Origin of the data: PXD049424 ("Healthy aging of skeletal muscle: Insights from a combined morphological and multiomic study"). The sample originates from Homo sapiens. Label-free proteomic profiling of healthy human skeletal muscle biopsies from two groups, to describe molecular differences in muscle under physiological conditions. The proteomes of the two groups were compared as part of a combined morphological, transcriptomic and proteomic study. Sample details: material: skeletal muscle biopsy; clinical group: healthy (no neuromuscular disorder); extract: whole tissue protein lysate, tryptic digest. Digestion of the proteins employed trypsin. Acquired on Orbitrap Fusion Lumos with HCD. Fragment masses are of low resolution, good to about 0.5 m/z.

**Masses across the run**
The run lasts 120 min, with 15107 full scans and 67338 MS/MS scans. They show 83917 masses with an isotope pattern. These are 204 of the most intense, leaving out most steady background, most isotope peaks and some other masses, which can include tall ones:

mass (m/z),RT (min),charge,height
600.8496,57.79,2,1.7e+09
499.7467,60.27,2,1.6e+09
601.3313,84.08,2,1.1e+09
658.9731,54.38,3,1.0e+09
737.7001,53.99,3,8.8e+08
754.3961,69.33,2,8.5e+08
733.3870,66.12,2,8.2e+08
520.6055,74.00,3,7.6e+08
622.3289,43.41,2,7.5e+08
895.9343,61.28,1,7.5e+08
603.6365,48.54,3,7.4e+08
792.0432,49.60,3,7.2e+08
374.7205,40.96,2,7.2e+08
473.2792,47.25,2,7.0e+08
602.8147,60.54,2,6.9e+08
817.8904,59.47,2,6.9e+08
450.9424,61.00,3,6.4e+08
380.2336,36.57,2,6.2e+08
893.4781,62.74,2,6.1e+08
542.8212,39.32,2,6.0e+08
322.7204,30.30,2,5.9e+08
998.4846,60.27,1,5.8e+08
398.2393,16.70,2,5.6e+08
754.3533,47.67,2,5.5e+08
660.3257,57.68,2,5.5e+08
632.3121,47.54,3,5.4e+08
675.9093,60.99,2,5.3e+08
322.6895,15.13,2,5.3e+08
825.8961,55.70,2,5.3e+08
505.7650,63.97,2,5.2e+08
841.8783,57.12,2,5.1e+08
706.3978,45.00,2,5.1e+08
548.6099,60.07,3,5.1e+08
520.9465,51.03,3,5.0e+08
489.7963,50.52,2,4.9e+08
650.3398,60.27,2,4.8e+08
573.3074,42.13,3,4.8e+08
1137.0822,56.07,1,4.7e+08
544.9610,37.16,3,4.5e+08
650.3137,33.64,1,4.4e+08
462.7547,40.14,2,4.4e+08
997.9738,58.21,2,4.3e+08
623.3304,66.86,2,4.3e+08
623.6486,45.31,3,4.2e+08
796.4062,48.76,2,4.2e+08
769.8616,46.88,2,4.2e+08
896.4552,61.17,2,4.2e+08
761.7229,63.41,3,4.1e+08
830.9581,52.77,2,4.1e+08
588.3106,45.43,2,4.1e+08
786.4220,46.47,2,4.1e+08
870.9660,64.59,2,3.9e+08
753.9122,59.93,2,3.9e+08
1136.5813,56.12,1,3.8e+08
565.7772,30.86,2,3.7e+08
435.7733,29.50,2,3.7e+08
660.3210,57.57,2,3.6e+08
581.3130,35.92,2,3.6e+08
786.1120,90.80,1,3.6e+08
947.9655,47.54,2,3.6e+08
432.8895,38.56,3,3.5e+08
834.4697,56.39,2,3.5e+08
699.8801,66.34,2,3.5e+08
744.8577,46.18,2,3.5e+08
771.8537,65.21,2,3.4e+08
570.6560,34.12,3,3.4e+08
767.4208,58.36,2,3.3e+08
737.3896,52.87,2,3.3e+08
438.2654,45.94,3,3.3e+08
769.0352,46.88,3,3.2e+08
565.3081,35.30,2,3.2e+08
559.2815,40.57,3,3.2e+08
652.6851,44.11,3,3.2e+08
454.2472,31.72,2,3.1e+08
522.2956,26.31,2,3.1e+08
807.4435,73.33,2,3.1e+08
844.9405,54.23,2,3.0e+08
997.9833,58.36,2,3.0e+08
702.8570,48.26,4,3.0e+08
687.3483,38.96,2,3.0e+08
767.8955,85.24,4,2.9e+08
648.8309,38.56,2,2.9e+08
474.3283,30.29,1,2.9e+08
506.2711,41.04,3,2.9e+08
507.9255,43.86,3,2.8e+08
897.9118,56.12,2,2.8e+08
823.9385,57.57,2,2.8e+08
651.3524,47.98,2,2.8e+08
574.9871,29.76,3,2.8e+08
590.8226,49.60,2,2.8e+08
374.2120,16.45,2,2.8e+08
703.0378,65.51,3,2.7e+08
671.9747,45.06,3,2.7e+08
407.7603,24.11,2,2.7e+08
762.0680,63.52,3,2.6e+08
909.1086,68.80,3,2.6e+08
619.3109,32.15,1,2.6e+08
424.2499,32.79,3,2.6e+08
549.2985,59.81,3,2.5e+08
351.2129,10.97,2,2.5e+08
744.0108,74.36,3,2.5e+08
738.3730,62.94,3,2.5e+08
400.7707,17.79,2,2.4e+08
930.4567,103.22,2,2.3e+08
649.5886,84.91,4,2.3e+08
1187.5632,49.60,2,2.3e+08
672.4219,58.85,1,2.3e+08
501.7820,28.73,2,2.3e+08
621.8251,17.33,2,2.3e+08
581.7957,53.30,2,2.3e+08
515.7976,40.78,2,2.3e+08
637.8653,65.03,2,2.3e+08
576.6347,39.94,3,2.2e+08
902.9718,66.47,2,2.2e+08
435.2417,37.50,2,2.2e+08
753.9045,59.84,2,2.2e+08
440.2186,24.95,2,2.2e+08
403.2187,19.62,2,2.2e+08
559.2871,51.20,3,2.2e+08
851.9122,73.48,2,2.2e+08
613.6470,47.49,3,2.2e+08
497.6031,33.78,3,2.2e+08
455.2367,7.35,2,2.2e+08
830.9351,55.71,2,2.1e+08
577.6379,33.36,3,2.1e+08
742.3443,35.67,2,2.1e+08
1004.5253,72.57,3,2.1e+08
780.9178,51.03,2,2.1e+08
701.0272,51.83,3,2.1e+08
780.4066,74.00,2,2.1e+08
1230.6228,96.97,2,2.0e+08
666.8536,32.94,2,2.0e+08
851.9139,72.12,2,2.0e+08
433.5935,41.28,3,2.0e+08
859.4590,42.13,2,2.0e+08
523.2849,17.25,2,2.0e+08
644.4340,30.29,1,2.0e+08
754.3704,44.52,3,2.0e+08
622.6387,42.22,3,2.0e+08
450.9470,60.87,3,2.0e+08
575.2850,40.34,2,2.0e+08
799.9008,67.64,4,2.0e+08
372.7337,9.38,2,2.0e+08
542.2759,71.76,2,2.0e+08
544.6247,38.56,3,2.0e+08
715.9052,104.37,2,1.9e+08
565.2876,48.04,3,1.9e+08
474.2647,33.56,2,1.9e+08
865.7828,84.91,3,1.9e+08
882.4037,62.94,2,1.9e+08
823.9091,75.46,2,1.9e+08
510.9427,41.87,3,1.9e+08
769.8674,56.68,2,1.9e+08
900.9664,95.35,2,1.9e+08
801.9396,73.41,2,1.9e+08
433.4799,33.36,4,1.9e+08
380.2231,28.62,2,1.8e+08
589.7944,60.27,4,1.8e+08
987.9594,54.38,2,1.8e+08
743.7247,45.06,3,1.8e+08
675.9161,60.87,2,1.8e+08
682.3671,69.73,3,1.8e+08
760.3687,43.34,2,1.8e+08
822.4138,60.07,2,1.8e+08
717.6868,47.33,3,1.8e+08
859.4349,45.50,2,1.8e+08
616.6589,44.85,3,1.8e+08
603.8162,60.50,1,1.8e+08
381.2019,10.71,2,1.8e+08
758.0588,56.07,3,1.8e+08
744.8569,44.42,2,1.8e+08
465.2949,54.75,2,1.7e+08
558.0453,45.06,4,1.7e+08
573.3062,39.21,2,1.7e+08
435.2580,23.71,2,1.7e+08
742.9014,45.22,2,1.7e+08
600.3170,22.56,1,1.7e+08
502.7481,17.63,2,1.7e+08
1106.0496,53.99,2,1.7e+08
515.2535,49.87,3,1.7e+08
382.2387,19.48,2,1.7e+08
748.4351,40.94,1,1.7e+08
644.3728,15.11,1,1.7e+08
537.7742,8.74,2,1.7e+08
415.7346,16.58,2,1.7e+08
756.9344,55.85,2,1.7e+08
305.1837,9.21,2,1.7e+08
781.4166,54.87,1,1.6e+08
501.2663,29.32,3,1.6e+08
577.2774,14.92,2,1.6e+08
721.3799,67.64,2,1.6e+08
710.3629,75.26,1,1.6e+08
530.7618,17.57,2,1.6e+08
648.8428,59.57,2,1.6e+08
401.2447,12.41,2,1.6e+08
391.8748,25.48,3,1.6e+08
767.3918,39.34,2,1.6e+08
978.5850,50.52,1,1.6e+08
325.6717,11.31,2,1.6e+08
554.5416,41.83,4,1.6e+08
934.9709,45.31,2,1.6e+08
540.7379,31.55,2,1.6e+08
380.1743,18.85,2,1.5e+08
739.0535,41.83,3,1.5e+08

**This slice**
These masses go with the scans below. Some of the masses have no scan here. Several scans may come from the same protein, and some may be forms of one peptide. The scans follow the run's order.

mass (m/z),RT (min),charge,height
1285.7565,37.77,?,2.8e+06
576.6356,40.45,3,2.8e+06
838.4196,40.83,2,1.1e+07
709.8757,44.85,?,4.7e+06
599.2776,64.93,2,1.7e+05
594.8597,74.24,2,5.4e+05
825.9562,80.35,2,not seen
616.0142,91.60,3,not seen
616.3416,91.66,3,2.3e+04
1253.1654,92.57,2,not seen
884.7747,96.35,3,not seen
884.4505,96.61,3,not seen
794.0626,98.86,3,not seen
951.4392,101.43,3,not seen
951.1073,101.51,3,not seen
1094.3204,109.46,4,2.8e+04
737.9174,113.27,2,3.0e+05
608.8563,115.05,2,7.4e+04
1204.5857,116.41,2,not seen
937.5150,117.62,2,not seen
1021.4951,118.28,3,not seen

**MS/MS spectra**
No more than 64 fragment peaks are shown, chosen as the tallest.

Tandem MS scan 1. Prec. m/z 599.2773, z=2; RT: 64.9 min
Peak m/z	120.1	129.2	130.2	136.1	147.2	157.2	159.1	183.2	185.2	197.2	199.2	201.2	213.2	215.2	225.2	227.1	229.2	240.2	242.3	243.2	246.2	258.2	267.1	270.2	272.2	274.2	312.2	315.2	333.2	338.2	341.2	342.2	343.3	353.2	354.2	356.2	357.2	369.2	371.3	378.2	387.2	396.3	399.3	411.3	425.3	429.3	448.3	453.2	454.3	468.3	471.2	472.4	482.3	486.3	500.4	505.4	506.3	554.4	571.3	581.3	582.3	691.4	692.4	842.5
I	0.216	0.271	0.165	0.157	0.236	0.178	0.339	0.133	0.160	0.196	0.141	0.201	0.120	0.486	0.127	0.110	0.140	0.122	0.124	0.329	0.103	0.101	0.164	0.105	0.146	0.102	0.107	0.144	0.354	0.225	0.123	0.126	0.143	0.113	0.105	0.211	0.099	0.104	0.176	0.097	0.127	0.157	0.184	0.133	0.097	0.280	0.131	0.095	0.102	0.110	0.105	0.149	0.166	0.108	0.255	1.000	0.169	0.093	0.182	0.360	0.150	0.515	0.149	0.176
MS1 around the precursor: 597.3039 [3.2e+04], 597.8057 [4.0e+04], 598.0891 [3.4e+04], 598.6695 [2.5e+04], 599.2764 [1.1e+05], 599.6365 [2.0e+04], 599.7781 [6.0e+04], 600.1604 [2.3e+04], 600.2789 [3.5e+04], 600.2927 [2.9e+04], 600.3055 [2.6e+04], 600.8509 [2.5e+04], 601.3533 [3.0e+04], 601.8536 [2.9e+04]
Peak annotations: y1 at 147.2; y2 at 246.2; y3 at 333.2; y4 at 448.3; y5 at 505.4; y6 at 691.4; y7 at 842.5; b2 at 243.2; b3 at 356.2; y1-H2O at 129.2; y3-H2O at 315.2; b2-H2O at 225.2; b3-H2O at 338.2; a2 at 215.2; imm. W at 159.1; y5 isotope at 506.3; y6 isotope at 692.4
Possible identities:
#1 ELIC(+47.98)WGDSVK: 0.90
From: Glycogen debranching enzyme (AGL, P35573)

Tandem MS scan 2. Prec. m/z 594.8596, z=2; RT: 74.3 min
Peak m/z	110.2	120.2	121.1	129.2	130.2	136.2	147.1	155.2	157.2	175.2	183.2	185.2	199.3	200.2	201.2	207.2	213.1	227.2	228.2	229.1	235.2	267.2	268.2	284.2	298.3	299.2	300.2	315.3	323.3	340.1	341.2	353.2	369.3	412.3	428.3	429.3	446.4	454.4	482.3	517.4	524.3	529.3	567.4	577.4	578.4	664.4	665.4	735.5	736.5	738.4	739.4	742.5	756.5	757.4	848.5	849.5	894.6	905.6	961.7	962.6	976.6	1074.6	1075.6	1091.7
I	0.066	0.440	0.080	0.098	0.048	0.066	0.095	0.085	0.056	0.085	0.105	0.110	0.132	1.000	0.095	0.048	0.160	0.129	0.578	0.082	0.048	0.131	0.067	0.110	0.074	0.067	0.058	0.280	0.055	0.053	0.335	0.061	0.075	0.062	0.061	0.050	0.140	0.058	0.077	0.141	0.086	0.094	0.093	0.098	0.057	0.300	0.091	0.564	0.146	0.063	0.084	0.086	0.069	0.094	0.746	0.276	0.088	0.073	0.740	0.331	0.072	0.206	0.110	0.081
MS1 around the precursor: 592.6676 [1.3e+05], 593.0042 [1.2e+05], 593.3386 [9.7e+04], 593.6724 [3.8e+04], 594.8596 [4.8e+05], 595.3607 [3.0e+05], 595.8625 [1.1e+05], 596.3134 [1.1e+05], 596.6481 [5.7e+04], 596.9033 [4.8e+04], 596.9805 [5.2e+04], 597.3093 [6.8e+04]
Peak annotations: y1 at 175.2; y4 at 446.4; y5 at 517.4; y6 at 664.4; y7 at 735.5; y8 at 848.5; y9 at 961.7; y10 at 1074.6; b2 at 228.2; b3 at 341.2; b4 at 454.4; y1-H2O at 157.2; y4-H2O at 428.3; b3-H2O at 323.3; a2 at 200.2; imm. F at 120.2; y6 isotope at 665.4; y7 isotope at 736.5; y8 isotope at 849.5; y9 isotope at 962.6; y10 isotope at 1075.6
Possible identities:
#1 NIILAFAGTLR: 0.99
From: Glycogen debranching enzyme (AGL, P35573)

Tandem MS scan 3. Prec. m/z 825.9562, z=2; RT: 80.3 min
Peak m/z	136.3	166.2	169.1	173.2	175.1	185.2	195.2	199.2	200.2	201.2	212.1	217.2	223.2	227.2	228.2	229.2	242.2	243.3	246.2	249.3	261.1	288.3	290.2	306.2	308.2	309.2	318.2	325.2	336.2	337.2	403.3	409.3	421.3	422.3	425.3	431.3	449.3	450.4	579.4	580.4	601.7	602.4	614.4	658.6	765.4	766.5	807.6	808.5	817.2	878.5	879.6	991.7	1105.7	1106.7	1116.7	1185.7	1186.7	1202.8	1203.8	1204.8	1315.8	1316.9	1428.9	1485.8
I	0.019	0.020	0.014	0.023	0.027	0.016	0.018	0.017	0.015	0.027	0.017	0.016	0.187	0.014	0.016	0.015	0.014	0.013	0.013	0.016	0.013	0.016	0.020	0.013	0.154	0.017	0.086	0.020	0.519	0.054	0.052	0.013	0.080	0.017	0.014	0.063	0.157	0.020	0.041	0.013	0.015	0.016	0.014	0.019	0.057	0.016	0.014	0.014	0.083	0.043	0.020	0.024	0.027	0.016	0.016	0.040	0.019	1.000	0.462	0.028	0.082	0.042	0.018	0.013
Peak annotations: y1 at 175.1; y2 at 246.2; y3 at 409.3; y5 at 579.4; y7 at 765.4; y8 at 878.5; y9 at 991.7; y10 at 1105.7; y11 at 1202.8; y12 at 1315.8; b1 at 166.2; b2 at 223.2; b3 at 336.2; b4 at 449.3; y11-NH3 at 1185.7; b3-H2O at 318.2; b4-H2O at 431.3; a3 at 308.2; a4 at 421.3; p-H2O++ at 817.2; b4 isotope at 450.4; y5 isotope at 580.4; y7 isotope at 766.5; y8 isotope at 879.6; y10 isotope at 1106.7; y11-NH3 isotope at 1186.7; y11 isotope at 1203.8; y12 isotope at 1316.9
Possible identities:
#1 (+27.99)-HGLIPNLLGEGIYAR: 0.90
From: Glycogen debranching enzyme (AGL, P35573)

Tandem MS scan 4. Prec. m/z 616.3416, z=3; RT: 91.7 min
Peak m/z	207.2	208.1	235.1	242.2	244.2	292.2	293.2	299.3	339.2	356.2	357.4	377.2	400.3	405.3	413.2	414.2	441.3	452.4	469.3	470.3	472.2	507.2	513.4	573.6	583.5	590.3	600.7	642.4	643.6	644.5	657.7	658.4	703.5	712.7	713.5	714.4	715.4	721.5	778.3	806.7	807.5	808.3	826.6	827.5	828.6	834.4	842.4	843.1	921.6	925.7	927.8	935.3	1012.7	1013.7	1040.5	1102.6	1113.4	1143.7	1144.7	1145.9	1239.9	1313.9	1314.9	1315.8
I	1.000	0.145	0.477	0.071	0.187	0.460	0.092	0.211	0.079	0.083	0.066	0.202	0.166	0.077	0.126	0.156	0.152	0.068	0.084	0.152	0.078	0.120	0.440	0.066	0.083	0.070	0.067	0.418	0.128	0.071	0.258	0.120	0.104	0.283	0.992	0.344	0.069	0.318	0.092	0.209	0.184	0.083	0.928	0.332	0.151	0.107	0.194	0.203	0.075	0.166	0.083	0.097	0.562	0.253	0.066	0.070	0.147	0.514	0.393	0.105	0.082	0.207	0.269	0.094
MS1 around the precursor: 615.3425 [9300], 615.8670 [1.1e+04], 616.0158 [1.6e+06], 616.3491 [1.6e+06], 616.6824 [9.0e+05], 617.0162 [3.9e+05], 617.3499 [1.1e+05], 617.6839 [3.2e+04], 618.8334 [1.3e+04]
Peak annotations: y2 at 244.2; y3 at 400.3; y4 at 513.4; y5 at 642.4; y6 at 713.5; y7 at 826.6; y8 at 925.7; y9 at 1012.7; y9++ at 507.2; y10 at 1143.7; y12 at 1313.9; y12++ at 657.7; y13++ at 721.5; y14++ at 778.3; y15++ at 806.7; b2 at 235.1; b3 at 292.2; b4 at 405.3; b6 at 590.3; b7 at 703.5; b8 at 834.4; b9 at 921.6; y13-H2O++ at 712.7; b9-H2O++ at 452.4; b13-H2O++ at 658.4; a2 at 207.2; y5 isotope at 643.6; y6 isotope at 714.4; y7 isotope at 827.5; y9 isotope at 1013.7; y10 isotope at 1144.7
Possible identities:
#1 YAGLQGLMSVLAEIRPK at M+1: 0.55
#2 YAGLQ(+0.98)GLMSVLAEIRPK: 0.05
From: Glycogen debranching enzyme (AGL, P35573), if the peptide is right

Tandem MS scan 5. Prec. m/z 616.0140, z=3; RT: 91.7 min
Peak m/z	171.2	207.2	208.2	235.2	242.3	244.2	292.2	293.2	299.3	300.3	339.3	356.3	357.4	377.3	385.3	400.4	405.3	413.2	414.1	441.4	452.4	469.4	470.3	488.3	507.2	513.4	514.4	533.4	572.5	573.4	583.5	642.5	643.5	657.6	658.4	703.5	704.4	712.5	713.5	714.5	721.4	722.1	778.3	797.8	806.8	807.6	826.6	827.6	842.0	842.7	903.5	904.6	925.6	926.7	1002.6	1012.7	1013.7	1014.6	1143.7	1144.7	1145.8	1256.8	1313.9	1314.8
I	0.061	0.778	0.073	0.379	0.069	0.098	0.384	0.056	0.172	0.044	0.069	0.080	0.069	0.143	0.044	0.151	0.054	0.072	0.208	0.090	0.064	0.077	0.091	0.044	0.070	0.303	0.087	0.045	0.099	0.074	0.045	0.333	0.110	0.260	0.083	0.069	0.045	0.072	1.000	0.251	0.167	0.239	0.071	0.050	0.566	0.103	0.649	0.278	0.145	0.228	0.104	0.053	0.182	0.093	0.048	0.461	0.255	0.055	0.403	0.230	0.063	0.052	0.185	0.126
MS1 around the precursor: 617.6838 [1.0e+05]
Peak annotations: y2 at 244.2; y3 at 400.4; y4 at 513.4; y5 at 642.5; y6 at 713.5; y7 at 826.6; y8 at 925.6; y9 at 1012.7; y9++ at 507.2; y10 at 1143.7; y10++ at 572.5; y11 at 1256.8; y12 at 1313.9; y12++ at 657.6; y13++ at 721.4; y14++ at 778.3; y15++ at 806.8; b2 at 235.2; b3 at 292.2; b4 at 405.3; b5 at 533.4; b7 at 703.5; y13-H2O++ at 712.5; b9-H2O at 903.5; b9-H2O++ at 452.4; b10-H2O at 1002.6; a2 at 207.2; a4 at 377.3; y4 isotope at 514.4; y5 isotope at 643.5; y6 isotope at 714.5; y7 isotope at 827.6; y8 isotope at 926.7; y9 isotope at 1013.7; y10 isotope at 1144.7; y12 isotope at 1314.8
Possible identities:
#1 YAGLQGLMSVLAEIRPK: 0.99
From: Glycogen debranching enzyme (AGL, P35573)

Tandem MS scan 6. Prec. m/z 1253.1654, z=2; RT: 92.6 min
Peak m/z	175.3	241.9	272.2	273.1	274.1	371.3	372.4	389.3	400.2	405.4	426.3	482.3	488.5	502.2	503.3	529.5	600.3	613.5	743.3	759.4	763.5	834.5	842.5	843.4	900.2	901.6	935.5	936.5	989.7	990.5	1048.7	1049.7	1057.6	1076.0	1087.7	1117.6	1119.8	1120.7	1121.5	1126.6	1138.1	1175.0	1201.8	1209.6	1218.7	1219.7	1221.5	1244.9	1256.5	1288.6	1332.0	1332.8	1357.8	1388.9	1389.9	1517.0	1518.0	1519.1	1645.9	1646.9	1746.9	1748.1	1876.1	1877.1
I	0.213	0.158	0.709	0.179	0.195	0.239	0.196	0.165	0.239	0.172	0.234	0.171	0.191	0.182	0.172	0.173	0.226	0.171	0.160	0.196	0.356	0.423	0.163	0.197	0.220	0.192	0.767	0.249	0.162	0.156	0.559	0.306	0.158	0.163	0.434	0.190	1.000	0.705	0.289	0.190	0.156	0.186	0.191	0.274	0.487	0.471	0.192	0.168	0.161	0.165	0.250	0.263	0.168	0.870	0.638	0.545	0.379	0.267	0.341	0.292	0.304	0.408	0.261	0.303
Peak annotations: y1 at 175.3; y3 at 400.2; y5 at 600.3; y6 at 763.5; y7 at 834.5; y8 at 935.5; y9 at 1048.7; y10 at 1119.8; y11 at 1218.7; y12 at 1332.0; y13 at 1388.9; y14 at 1517.0; y15 at 1645.9; y16 at 1746.9; y17 at 1876.1; b4 at 371.3; b5 at 502.2; b7 at 759.4; b9 at 989.7; b10 at 1117.6; y11-NH3 at 1201.8; b6-NH3 at 613.5; b8-H2O at 842.5; b8-NH3 at 843.4; y2 or b3 at 272.2; y8 isotope at 936.5; y9 isotope at 1049.7; y10 isotope at 1120.7; y11 isotope at 1219.7; y13 isotope at 1389.9; y14 isotope at 1518.0; y15 isotope at 1646.9; y16 isotope at 1748.1; y17 isotope at 1877.1
Possible identities:
#1 TGLVMQETEQGLVALTAYSLQPR: 0.90
From: Xin actin-binding repeat-containing protein 1 (XIRP1, Q702N8)

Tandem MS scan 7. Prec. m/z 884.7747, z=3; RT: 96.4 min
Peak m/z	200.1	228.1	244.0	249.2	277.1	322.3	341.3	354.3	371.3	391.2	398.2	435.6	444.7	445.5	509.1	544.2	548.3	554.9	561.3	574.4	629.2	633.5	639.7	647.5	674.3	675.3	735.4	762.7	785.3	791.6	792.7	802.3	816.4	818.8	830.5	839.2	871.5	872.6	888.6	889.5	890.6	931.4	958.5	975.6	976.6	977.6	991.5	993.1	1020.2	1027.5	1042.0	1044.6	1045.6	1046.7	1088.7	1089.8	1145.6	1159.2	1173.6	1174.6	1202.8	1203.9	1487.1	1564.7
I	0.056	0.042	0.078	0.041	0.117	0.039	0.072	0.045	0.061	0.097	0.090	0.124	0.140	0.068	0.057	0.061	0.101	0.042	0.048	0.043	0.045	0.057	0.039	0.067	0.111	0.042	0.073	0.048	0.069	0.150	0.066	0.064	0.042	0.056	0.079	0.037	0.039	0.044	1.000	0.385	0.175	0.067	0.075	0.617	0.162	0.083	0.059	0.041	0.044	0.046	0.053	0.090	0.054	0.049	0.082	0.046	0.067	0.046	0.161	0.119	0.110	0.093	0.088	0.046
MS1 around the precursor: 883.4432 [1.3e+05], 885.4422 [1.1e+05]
Peak annotations: y2 at 322.3; y4 at 548.3; y5 at 647.5; y7 at 791.6; y8 at 888.6; y8++ at 444.7; y9 at 975.6; y10 at 1088.7; b4 at 398.2; b5 at 561.3; b6 at 674.3; b9 at 1044.6; b10 at 1173.6; b13 at 1564.7; y8-NH3 at 871.5; y9-NH3 at 958.5; b5-NH3 at 544.2; b7-NH3 at 785.3; b9-NH3 at 1027.5; b14-H2O++ at 830.5; a10 at 1145.6; b6 isotope at 675.3; y7 isotope at 792.7; y8 isotope at 889.5; y9 isotope at 976.6; b9 isotope at 1045.6; y10 isotope at 1089.8; b10 isotope at 1174.6
Possible identities:
#1 GPNEYIQEIEFEN(+0.98)LSPGSVIIFR: 0.80
From: Glycogen debranching enzyme (AGL, P35573), if the peptide is right

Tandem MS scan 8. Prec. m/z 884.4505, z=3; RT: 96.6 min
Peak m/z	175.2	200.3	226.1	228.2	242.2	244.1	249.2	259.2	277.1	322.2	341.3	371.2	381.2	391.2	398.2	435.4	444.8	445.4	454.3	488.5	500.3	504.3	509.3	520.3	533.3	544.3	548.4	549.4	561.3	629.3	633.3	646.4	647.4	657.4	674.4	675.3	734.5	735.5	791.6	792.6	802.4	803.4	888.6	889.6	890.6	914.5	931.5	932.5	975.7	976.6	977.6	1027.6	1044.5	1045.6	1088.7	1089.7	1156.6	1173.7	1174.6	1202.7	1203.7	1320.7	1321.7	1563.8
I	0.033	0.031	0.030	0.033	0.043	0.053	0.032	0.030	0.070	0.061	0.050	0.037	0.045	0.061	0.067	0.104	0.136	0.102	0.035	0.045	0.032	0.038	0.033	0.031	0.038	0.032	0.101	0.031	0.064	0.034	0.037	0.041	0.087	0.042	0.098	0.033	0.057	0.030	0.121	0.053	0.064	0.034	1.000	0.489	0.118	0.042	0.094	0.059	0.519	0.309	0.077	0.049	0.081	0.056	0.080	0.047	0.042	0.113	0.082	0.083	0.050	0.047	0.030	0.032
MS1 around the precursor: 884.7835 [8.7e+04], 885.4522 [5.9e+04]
Peak annotations: y1 at 175.2; y2 at 322.2; y3 at 435.4; y4 at 548.4; y5 at 647.4; y6 at 734.5; y7 at 791.6; y8 at 888.6; y8++ at 444.8; y9 at 975.7; y9++ at 488.5; y10 at 1088.7; y11 at 1202.7; b4 at 398.2; b5 at 561.3; b6 at 674.4; b7 at 802.4; b8 at 931.5; b9 at 1044.5; b10 at 1173.7; b11 at 1320.7; b13 at 1563.8; b4-NH3 at 381.2; b5-NH3 at 544.3; b8-NH3 at 914.5; b9-NH3 at 1027.6; a5 at 533.3; a6 at 646.4; y4 isotope at 549.4; b6 isotope at 675.3; y6 isotope at 735.5; y7 isotope at 792.6; b7 isotope at 803.4; y8 isotope at 889.6; b8 isotope at 932.5; y9 isotope at 976.6; b9 isotope at 1045.6; y10 isotope at 1089.7; b10 isotope at 1174.6; y11 isotope at 1203.7; b11 isotope at 1321.7
Possible identities:
#1 GPNEYIQEIEFENLSPGSVIIFR: 0.99
From: Glycogen debranching enzyme (AGL, P35573)

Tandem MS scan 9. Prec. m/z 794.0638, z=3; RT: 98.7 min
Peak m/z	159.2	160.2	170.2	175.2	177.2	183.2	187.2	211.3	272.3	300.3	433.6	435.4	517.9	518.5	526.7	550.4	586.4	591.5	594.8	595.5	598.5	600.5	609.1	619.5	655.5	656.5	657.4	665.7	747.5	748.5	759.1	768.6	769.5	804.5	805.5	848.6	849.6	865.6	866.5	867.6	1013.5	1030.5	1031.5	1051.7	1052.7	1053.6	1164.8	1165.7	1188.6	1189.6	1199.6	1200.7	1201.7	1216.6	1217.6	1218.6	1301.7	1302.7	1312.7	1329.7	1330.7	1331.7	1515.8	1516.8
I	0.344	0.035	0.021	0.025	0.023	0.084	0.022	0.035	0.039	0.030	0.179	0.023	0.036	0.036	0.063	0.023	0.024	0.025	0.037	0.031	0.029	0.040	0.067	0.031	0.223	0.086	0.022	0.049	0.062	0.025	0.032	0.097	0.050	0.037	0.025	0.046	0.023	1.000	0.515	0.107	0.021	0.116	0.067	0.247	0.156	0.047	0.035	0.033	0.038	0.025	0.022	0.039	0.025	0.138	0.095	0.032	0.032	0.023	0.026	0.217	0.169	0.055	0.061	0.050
Peak annotations: y1 at 175.2; y3 at 435.4; y4 at 598.5; y5 at 655.5; y6 at 768.6; y7 at 865.6; y7++ at 433.6; y8 at 1051.7; y9 at 1164.8; b5 at 619.5; b6 at 747.5; b7 at 804.5; b9 at 1030.5; b10 at 1216.6; b10++ at 609.1; b11 at 1329.7; b12 at 1515.8; y7-NH3 at 848.6; b2-H2O at 187.2; b9-NH3 at 1013.5; b10-NH3 at 1199.6; b11-NH3 at 1312.7; a2 at 177.2; imm. W at 159.2; y5 isotope at 656.5; b6 isotope at 748.5; y6 isotope at 769.5; b7 isotope at 805.5; y7-NH3 isotope at 849.6; y7 isotope at 866.5; b9 isotope at 1031.5; y8 isotope at 1052.7; y9 isotope at 1165.7; b10 isotope at 1217.6; b11 isotope at 1330.7; b12 isotope at 1516.8
Possible identities:
#1 GFNYHQGPEWLWPIGYFLR: 0.99
From: Glycogen debranching enzyme (AGL, P35573)

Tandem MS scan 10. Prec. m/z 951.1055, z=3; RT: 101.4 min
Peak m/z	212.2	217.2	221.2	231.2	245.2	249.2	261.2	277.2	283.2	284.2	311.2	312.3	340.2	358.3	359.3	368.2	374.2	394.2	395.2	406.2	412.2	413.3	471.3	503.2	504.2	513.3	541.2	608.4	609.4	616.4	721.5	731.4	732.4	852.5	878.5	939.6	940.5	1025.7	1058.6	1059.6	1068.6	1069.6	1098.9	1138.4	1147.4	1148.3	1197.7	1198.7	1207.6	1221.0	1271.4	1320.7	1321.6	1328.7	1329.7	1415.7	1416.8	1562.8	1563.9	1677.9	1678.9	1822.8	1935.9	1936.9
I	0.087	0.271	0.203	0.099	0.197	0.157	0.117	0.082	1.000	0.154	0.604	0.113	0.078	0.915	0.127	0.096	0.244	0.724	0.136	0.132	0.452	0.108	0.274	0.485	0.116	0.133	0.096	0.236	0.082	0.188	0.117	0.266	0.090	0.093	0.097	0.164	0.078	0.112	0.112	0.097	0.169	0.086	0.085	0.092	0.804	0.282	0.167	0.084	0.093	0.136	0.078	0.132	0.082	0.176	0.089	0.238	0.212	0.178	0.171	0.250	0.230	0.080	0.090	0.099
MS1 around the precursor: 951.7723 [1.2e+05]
Peak annotations: y2 at 261.2; y3 at 358.3; y4 at 471.3; y5 at 608.4; y6 at 721.5; y7 at 852.5; y8 at 939.6; y9 at 1068.6; y10 at 1197.7; y11 at 1328.7; y12 at 1415.7; y13 at 1562.8; y14 at 1677.9; y18++ at 1098.9; y19++ at 1147.4; y20++ at 1221.0; y21++ at 1271.4; b2 at 311.2; b3 at 412.2; y3-H2O at 340.2; b3-H2O at 394.2; a2 at 283.2; y3 isotope at 359.3; b3-H2O isotope at 395.2; b3 isotope at 413.3; y5 isotope at 609.4; y8 isotope at 940.5; y9 isotope at 1069.6; y10 isotope at 1198.7; y11 isotope at 1329.7; y12 isotope at 1416.8; y13 isotope at 1563.9; y14 isotope at 1678.9
Possible identities:
#1 YFTFPFEEIDFSMEESMIHLPNK: 0.99
From: Glycogen debranching enzyme (AGL, P35573)

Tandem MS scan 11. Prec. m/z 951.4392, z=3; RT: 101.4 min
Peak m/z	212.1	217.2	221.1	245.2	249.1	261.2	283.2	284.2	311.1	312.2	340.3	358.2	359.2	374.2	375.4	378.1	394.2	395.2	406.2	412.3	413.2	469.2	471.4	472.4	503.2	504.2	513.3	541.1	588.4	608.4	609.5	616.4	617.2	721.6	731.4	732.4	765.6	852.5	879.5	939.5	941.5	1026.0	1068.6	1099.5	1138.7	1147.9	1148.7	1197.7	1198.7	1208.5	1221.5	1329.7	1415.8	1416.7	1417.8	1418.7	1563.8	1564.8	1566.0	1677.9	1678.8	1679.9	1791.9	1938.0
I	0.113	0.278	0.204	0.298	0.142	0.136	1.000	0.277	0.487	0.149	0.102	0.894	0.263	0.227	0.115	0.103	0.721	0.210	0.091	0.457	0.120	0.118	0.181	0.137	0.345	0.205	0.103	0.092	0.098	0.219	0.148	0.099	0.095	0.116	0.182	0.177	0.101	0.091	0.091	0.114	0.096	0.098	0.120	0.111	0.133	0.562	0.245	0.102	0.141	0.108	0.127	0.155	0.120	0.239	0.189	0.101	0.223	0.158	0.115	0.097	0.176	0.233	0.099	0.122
Peak annotations: y2 at 261.2; y3 at 358.2; y4 at 471.4; y5 at 608.4; y6 at 721.6; y7 at 852.5; y8 at 939.5; y9 at 1068.6; y10 at 1197.7; y12 at 1415.8; y14 at 1677.9; b2 at 311.1; b3 at 412.3; y3-H2O at 340.3; b3-H2O at 394.2; a2 at 283.2; y3 isotope at 359.2; b3-H2O isotope at 395.2; b3 isotope at 413.2
Possible identities:
#1 YFTFPFEEIDFSMEESMIHLPNK at M+1: 0.35
From: Glycogen debranching enzyme (AGL, P35573), if the peptide is right

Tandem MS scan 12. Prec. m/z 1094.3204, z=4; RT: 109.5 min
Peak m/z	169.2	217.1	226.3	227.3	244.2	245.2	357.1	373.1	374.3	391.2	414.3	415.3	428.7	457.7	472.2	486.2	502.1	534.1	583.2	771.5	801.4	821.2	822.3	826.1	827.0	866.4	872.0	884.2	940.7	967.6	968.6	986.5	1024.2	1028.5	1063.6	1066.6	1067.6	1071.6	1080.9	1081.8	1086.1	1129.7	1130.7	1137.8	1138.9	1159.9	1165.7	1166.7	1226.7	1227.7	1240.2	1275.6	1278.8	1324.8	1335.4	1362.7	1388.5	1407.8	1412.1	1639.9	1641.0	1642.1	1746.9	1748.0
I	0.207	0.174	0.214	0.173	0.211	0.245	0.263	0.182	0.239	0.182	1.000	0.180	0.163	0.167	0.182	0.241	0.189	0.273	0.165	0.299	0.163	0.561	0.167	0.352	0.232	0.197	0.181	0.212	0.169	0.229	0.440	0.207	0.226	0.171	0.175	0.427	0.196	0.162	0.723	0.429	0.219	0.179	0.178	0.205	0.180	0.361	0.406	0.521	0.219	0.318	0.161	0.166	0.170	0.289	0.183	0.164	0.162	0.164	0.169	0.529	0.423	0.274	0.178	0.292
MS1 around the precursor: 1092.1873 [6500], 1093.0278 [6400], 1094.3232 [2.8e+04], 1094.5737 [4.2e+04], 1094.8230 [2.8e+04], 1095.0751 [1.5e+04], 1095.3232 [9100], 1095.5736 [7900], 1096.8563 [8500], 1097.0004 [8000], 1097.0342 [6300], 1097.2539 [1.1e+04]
Peak annotations: y4 at 414.3; y15 at 1639.9; y19++ at 1080.9; y22++ at 1240.2; b7 at 771.5; b9 at 967.6; b10 at 1066.6; b10++ at 534.1; b11 at 1165.7; b12 at 1278.8; b13 at 1407.8; b15++ at 826.1; y19-H2O++ at 1071.6; b16-NH3 at 1746.9; a3 at 244.2; y4 isotope at 415.3; b10 isotope at 1067.6; y15 isotope at 1641.0
Possible identities:
#1 SAIRDNNPVVVLENELMYGVPFEFPPEAQSKDFLIPIGK at M+1: 0.65
#2 SAIRDNNPVVVLENELMYGVPFEFPPEAQ(+0.98)SKDFLIPIGK: 0.20
From: Pyruvate dehydrogenase E1 component subunit beta, mitochondrial (PDHB, P11177)

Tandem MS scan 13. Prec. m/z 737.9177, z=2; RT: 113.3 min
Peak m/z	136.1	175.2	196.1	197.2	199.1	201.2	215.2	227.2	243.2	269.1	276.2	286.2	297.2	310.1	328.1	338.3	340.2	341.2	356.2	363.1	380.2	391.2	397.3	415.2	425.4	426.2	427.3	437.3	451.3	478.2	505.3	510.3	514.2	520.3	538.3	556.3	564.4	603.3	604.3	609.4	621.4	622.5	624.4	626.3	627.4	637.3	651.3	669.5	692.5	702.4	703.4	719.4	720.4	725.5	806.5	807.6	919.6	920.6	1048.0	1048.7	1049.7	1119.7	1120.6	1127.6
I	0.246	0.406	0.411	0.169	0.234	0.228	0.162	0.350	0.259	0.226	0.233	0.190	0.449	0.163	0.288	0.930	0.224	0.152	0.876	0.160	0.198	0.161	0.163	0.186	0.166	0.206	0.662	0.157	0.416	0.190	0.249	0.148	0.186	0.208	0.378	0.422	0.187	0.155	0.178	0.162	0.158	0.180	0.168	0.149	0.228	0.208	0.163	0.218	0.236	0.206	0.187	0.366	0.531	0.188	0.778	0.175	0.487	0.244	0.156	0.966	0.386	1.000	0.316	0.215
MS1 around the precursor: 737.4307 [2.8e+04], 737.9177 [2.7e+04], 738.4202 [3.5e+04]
Peak annotations: y1 at 175.2; y2 at 338.3; y3 at 451.3; y4 at 564.4; y5 at 692.5; y6 at 806.5; y7 at 919.6; y8 at 1048.7; y9 at 1119.7; b2 at 243.2; b3 at 356.2; b4 at 427.3; b5 at 556.3; b6 at 669.5; b5-H2O at 538.3; a2 at 215.2; imm. Y at 136.1; y6 isotope at 807.6; y7 isotope at 920.6; y8 isotope at 1049.7; y9 isotope at 1120.6
Possible identities:
#1 (+27.99)-LTLAELNQILYR: 0.90
From: Glycogen debranching enzyme (AGL, P35573)

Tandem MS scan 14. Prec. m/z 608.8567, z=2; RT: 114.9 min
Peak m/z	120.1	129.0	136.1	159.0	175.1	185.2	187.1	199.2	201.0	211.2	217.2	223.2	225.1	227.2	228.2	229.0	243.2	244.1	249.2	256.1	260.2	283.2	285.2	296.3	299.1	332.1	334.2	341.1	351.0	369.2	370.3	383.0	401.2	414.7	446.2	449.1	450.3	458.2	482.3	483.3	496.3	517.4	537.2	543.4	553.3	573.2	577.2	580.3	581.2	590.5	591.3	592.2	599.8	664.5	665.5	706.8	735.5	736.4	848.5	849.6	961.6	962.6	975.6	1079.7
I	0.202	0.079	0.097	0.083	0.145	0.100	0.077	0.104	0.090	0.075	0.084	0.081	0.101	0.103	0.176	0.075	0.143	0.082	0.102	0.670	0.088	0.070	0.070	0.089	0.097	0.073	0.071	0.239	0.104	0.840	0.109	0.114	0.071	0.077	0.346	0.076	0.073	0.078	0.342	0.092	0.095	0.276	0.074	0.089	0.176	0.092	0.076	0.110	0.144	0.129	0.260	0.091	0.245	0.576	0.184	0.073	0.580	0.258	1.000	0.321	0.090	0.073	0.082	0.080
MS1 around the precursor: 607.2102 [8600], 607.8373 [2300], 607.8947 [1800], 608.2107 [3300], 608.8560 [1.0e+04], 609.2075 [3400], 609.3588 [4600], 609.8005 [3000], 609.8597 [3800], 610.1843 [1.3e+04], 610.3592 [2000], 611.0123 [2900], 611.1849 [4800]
Against scan 2, the neutral mass is about 27.99 Da heavier. Shared peaks include scan 2's y1, y4, y5, y6, y7, y8 and y9. Shifted by that mass: scan 2's b2 to 256.1, b3 to 369.2, b4 to 482.3.
Peak annotations: y1 at 175.1; y4 at 446.2; y5 at 517.4; y6 at 664.5; y7 at 735.5; y8 at 848.5; y9 at 961.6; b2 at 256.1; b3 at 369.2; b4 at 482.3; b5 at 553.3; a2 at 228.2; a3 at 341.1; p-H2O++ at 599.8; imm. F at 120.1; b3 isotope at 370.3; b4 isotope at 483.3; y6 isotope at 665.5; y7 isotope at 736.4; y8 isotope at 849.6
Possible identities:
#1 (+27.99)-NIILAFAGTLR: 0.90
From: Glycogen debranching enzyme (AGL, P35573)

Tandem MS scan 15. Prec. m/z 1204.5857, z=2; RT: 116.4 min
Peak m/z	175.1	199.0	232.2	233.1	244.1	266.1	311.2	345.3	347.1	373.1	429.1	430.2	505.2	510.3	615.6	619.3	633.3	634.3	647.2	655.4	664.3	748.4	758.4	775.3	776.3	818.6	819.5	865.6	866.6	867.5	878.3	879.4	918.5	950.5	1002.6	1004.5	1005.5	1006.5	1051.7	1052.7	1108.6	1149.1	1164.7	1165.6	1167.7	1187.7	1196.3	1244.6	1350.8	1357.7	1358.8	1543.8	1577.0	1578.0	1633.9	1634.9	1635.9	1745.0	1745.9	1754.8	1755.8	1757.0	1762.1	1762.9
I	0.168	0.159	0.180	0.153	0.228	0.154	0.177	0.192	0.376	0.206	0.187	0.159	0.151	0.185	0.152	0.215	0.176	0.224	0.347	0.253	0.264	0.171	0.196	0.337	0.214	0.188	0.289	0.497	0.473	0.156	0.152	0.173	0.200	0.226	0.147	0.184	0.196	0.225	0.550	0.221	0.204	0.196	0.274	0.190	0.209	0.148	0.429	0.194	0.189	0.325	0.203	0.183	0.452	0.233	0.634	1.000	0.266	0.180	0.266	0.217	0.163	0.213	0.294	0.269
Against scan 9, this peptide measures about 27.99 Da heavier. Shared peaks include that scan's y1, y5, y7, y8 and y9. Moved by the same mass: that scan's b5 to 647.2, b6 to 775.3, b10 to 1244.6, b11 to 1357.7, b12 to 1543.8.
Peak annotations: y1 at 175.1; y5 at 655.4; y7 at 865.6; y8 at 1051.7; y9 at 1164.7; y10 at 1350.8; y12 at 1577.0; y13 at 1633.9; y14 at 1762.1; b3 at 347.1; b4 at 510.3; b5 at 647.2; b6 at 775.3; b10 at 1244.6; b11 at 1357.7; b12 at 1543.8; y14-NH3 at 1745.0; b6-NH3 at 758.4; a5 at 619.3; b6 isotope at 776.3; y8 isotope at 1052.7; y9 isotope at 1165.6; b11 isotope at 1358.8; y12 isotope at 1578.0; y14 isotope at 1762.9
Possible identities:
#1 (+27.99)-GFNYHQGPEWLWPIGYFLR: 0.85
From: Glycogen debranching enzyme (AGL, P35573)

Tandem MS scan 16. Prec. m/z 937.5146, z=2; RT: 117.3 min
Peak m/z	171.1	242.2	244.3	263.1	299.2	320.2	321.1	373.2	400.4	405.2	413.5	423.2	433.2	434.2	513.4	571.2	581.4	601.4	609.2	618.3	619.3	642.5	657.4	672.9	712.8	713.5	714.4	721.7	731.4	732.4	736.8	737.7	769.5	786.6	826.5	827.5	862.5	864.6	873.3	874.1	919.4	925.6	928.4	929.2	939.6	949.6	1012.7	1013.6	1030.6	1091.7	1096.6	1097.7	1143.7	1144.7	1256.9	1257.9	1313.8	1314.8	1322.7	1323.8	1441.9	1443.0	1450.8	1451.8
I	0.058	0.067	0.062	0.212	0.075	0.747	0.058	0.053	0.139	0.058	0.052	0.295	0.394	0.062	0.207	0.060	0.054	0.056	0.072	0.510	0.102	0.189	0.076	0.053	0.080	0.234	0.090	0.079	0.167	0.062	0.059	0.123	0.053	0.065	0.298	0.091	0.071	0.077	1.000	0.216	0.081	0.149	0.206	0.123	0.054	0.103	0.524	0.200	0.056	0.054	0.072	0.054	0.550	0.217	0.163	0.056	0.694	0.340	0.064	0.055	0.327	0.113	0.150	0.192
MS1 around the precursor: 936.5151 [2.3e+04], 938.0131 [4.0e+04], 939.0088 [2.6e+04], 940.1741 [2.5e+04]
Relative to scan 5, the neutral mass is about 27.99 Da heavier. Shared peaks include that scan's y7, y8, y9, y10, y11, y12, y12++ and y13++. Shifted by that mass: scan 5's b2 to 263.1, b3 to 320.2, b4 to 433.2, b7 to 731.4.
Peak annotations: y2 at 244.3; y3 at 400.4; y4 at 513.4; y5 at 642.5; y6 at 713.5; y7 at 826.5; y8 at 925.6; y9 at 1012.7; y10 at 1143.7; y11 at 1256.9; y12 at 1313.8; y12++ at 657.4; y13 at 1441.9; y13++ at 721.7; b2 at 263.1; b3 at 320.2; b4 at 433.2; b6 at 618.3; b7 at 731.4; b8 at 862.5; b9 at 949.6; b16++ at 864.6; b6-NH3 at 601.4; b10-H2O at 1030.6; a4 at 405.2; p-H2O++ at 928.4; b4 isotope at 434.2; b6 isotope at 619.3; b7 isotope at 732.4; y7 isotope at 827.5; y9 isotope at 1013.6; y10 isotope at 1144.7; y11 isotope at 1257.9; y12 isotope at 1314.8; y13 isotope at 1443.0
Possible identities:
#1 (+27.99)-YAGLQGLMSVLAEIRPK: 0.80
From: Glycogen debranching enzyme (AGL, P35573), if the peptide is right

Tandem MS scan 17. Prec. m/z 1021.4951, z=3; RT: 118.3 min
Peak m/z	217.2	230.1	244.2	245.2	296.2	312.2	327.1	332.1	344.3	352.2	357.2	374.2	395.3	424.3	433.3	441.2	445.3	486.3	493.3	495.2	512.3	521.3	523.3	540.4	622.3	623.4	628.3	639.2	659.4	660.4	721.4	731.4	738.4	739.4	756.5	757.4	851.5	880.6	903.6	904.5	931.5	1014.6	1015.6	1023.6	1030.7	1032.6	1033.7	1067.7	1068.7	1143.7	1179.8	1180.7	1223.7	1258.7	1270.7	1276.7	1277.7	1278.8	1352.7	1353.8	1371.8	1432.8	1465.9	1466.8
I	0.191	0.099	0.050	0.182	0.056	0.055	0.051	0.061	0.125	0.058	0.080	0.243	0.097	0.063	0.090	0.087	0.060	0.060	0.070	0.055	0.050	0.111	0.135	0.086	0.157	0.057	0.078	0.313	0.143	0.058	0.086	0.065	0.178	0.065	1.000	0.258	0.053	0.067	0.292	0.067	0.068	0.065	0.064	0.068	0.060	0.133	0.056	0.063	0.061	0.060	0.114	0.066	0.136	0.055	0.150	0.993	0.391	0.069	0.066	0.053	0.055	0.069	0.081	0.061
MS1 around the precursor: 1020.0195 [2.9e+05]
Peak annotations: y4 at 433.3; y6 at 659.4; y7 at 756.5; y8 at 903.6; y9 at 1032.6; y10 at 1179.8; y11 at 1276.7; y11++ at 639.2; y13 at 1432.8; b2 at 230.1; b4 at 441.2; b5 at 540.4; b7 at 738.4; b8 at 851.5; b11 at 1223.7; y9-H2O at 1014.6; y11-H2O at 1258.7; b3-NH3 at 327.1; b4-NH3 at 424.3; b5-NH3 at 523.3; b6-NH3 at 622.3; b7-NH3 at 721.4; a5 at 512.3; y2-NH3 or y4++ at 217.2; b3 or y3-H2O at 344.3; b6-NH3 isotope at 623.4; y6 isotope at 660.4; y7 isotope at 757.4; y8 isotope at 904.5; y9 isotope at 1033.7; y10 isotope at 1180.7; y11 isotope at 1277.7
Possible identities:
#1 DNNPVVVLENELMYGVPFEFPPEAQSK: 0.99
From: Pyruvate dehydrogenase E1 component subunit beta, mitochondrial (PDHB, P11177)

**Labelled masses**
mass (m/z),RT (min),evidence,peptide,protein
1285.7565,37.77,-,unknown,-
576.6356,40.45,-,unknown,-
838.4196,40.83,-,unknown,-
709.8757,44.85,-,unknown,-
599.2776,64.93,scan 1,ELIC(+47.98)WGDSVK,AGL
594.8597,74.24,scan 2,NIILAFAGTLR,AGL
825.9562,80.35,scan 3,(+27.99)-HGLIPNLLGEGIYAR,AGL
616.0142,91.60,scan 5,YAGLQGLMSVLAEIRPK,AGL
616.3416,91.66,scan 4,YAGLQGLMSVLAEIRPK at M+1 (uncertain),"AGL, if the peptide is right"
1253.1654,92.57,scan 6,TGLVMQETEQGLVALTAYSLQPR,XIRP1
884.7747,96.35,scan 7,GPNEYIQEIEFEN(+0.98)LSPGSVIIFR (uncertain),"AGL, if the peptide is right"
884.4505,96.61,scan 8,GPNEYIQEIEFENLSPGSVIIFR,AGL
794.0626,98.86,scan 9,GFNYHQGPEWLWPIGYFLR,AGL
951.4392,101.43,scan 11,YFTFPFEEIDFSMEESMIHLPNK at M+1 (only a guess),"AGL, if the peptide is right"
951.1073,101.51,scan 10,YFTFPFEEIDFSMEESMIHLPNK,AGL
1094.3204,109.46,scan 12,SAIRDNNPVVVLENELMYGVPFEFPPEAQSKDFLIPIGK at M+1 (uncertain),PDHB
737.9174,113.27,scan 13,(+27.99)-LTLAELNQILYR,AGL
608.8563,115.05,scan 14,(+27.99)-NIILAFAGTLR,AGL
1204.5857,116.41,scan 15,(+27.99)-GFNYHQGPEWLWPIGYFLR,AGL
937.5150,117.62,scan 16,(+27.99)-YAGLQGLMSVLAEIRPK (uncertain),"AGL, if the peptide is right"
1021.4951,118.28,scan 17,DNNPVVVLENELMYGVPFEFPPEAQSK,PDHB

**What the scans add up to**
- Scans 1, 2, 3, 5, 8, 9, 10, 13, 14 and 15: 8 peptides of Glycogen debranching enzyme (AGL, P35573). These scans cover residues 429-451, 483-492, 827-849, 899-910, 933-949, 1122-1147 and 1442-1460 of its 1532 residues. Scans 4, 7, 11 and 16 may belong here too.
- Scans 12 and 17: 2 peptides of Pyruvate dehydrogenase E1 component subunit beta, mitochondrial (PDHB, P11177). These scans cover residues 189-227 of its 359 residues.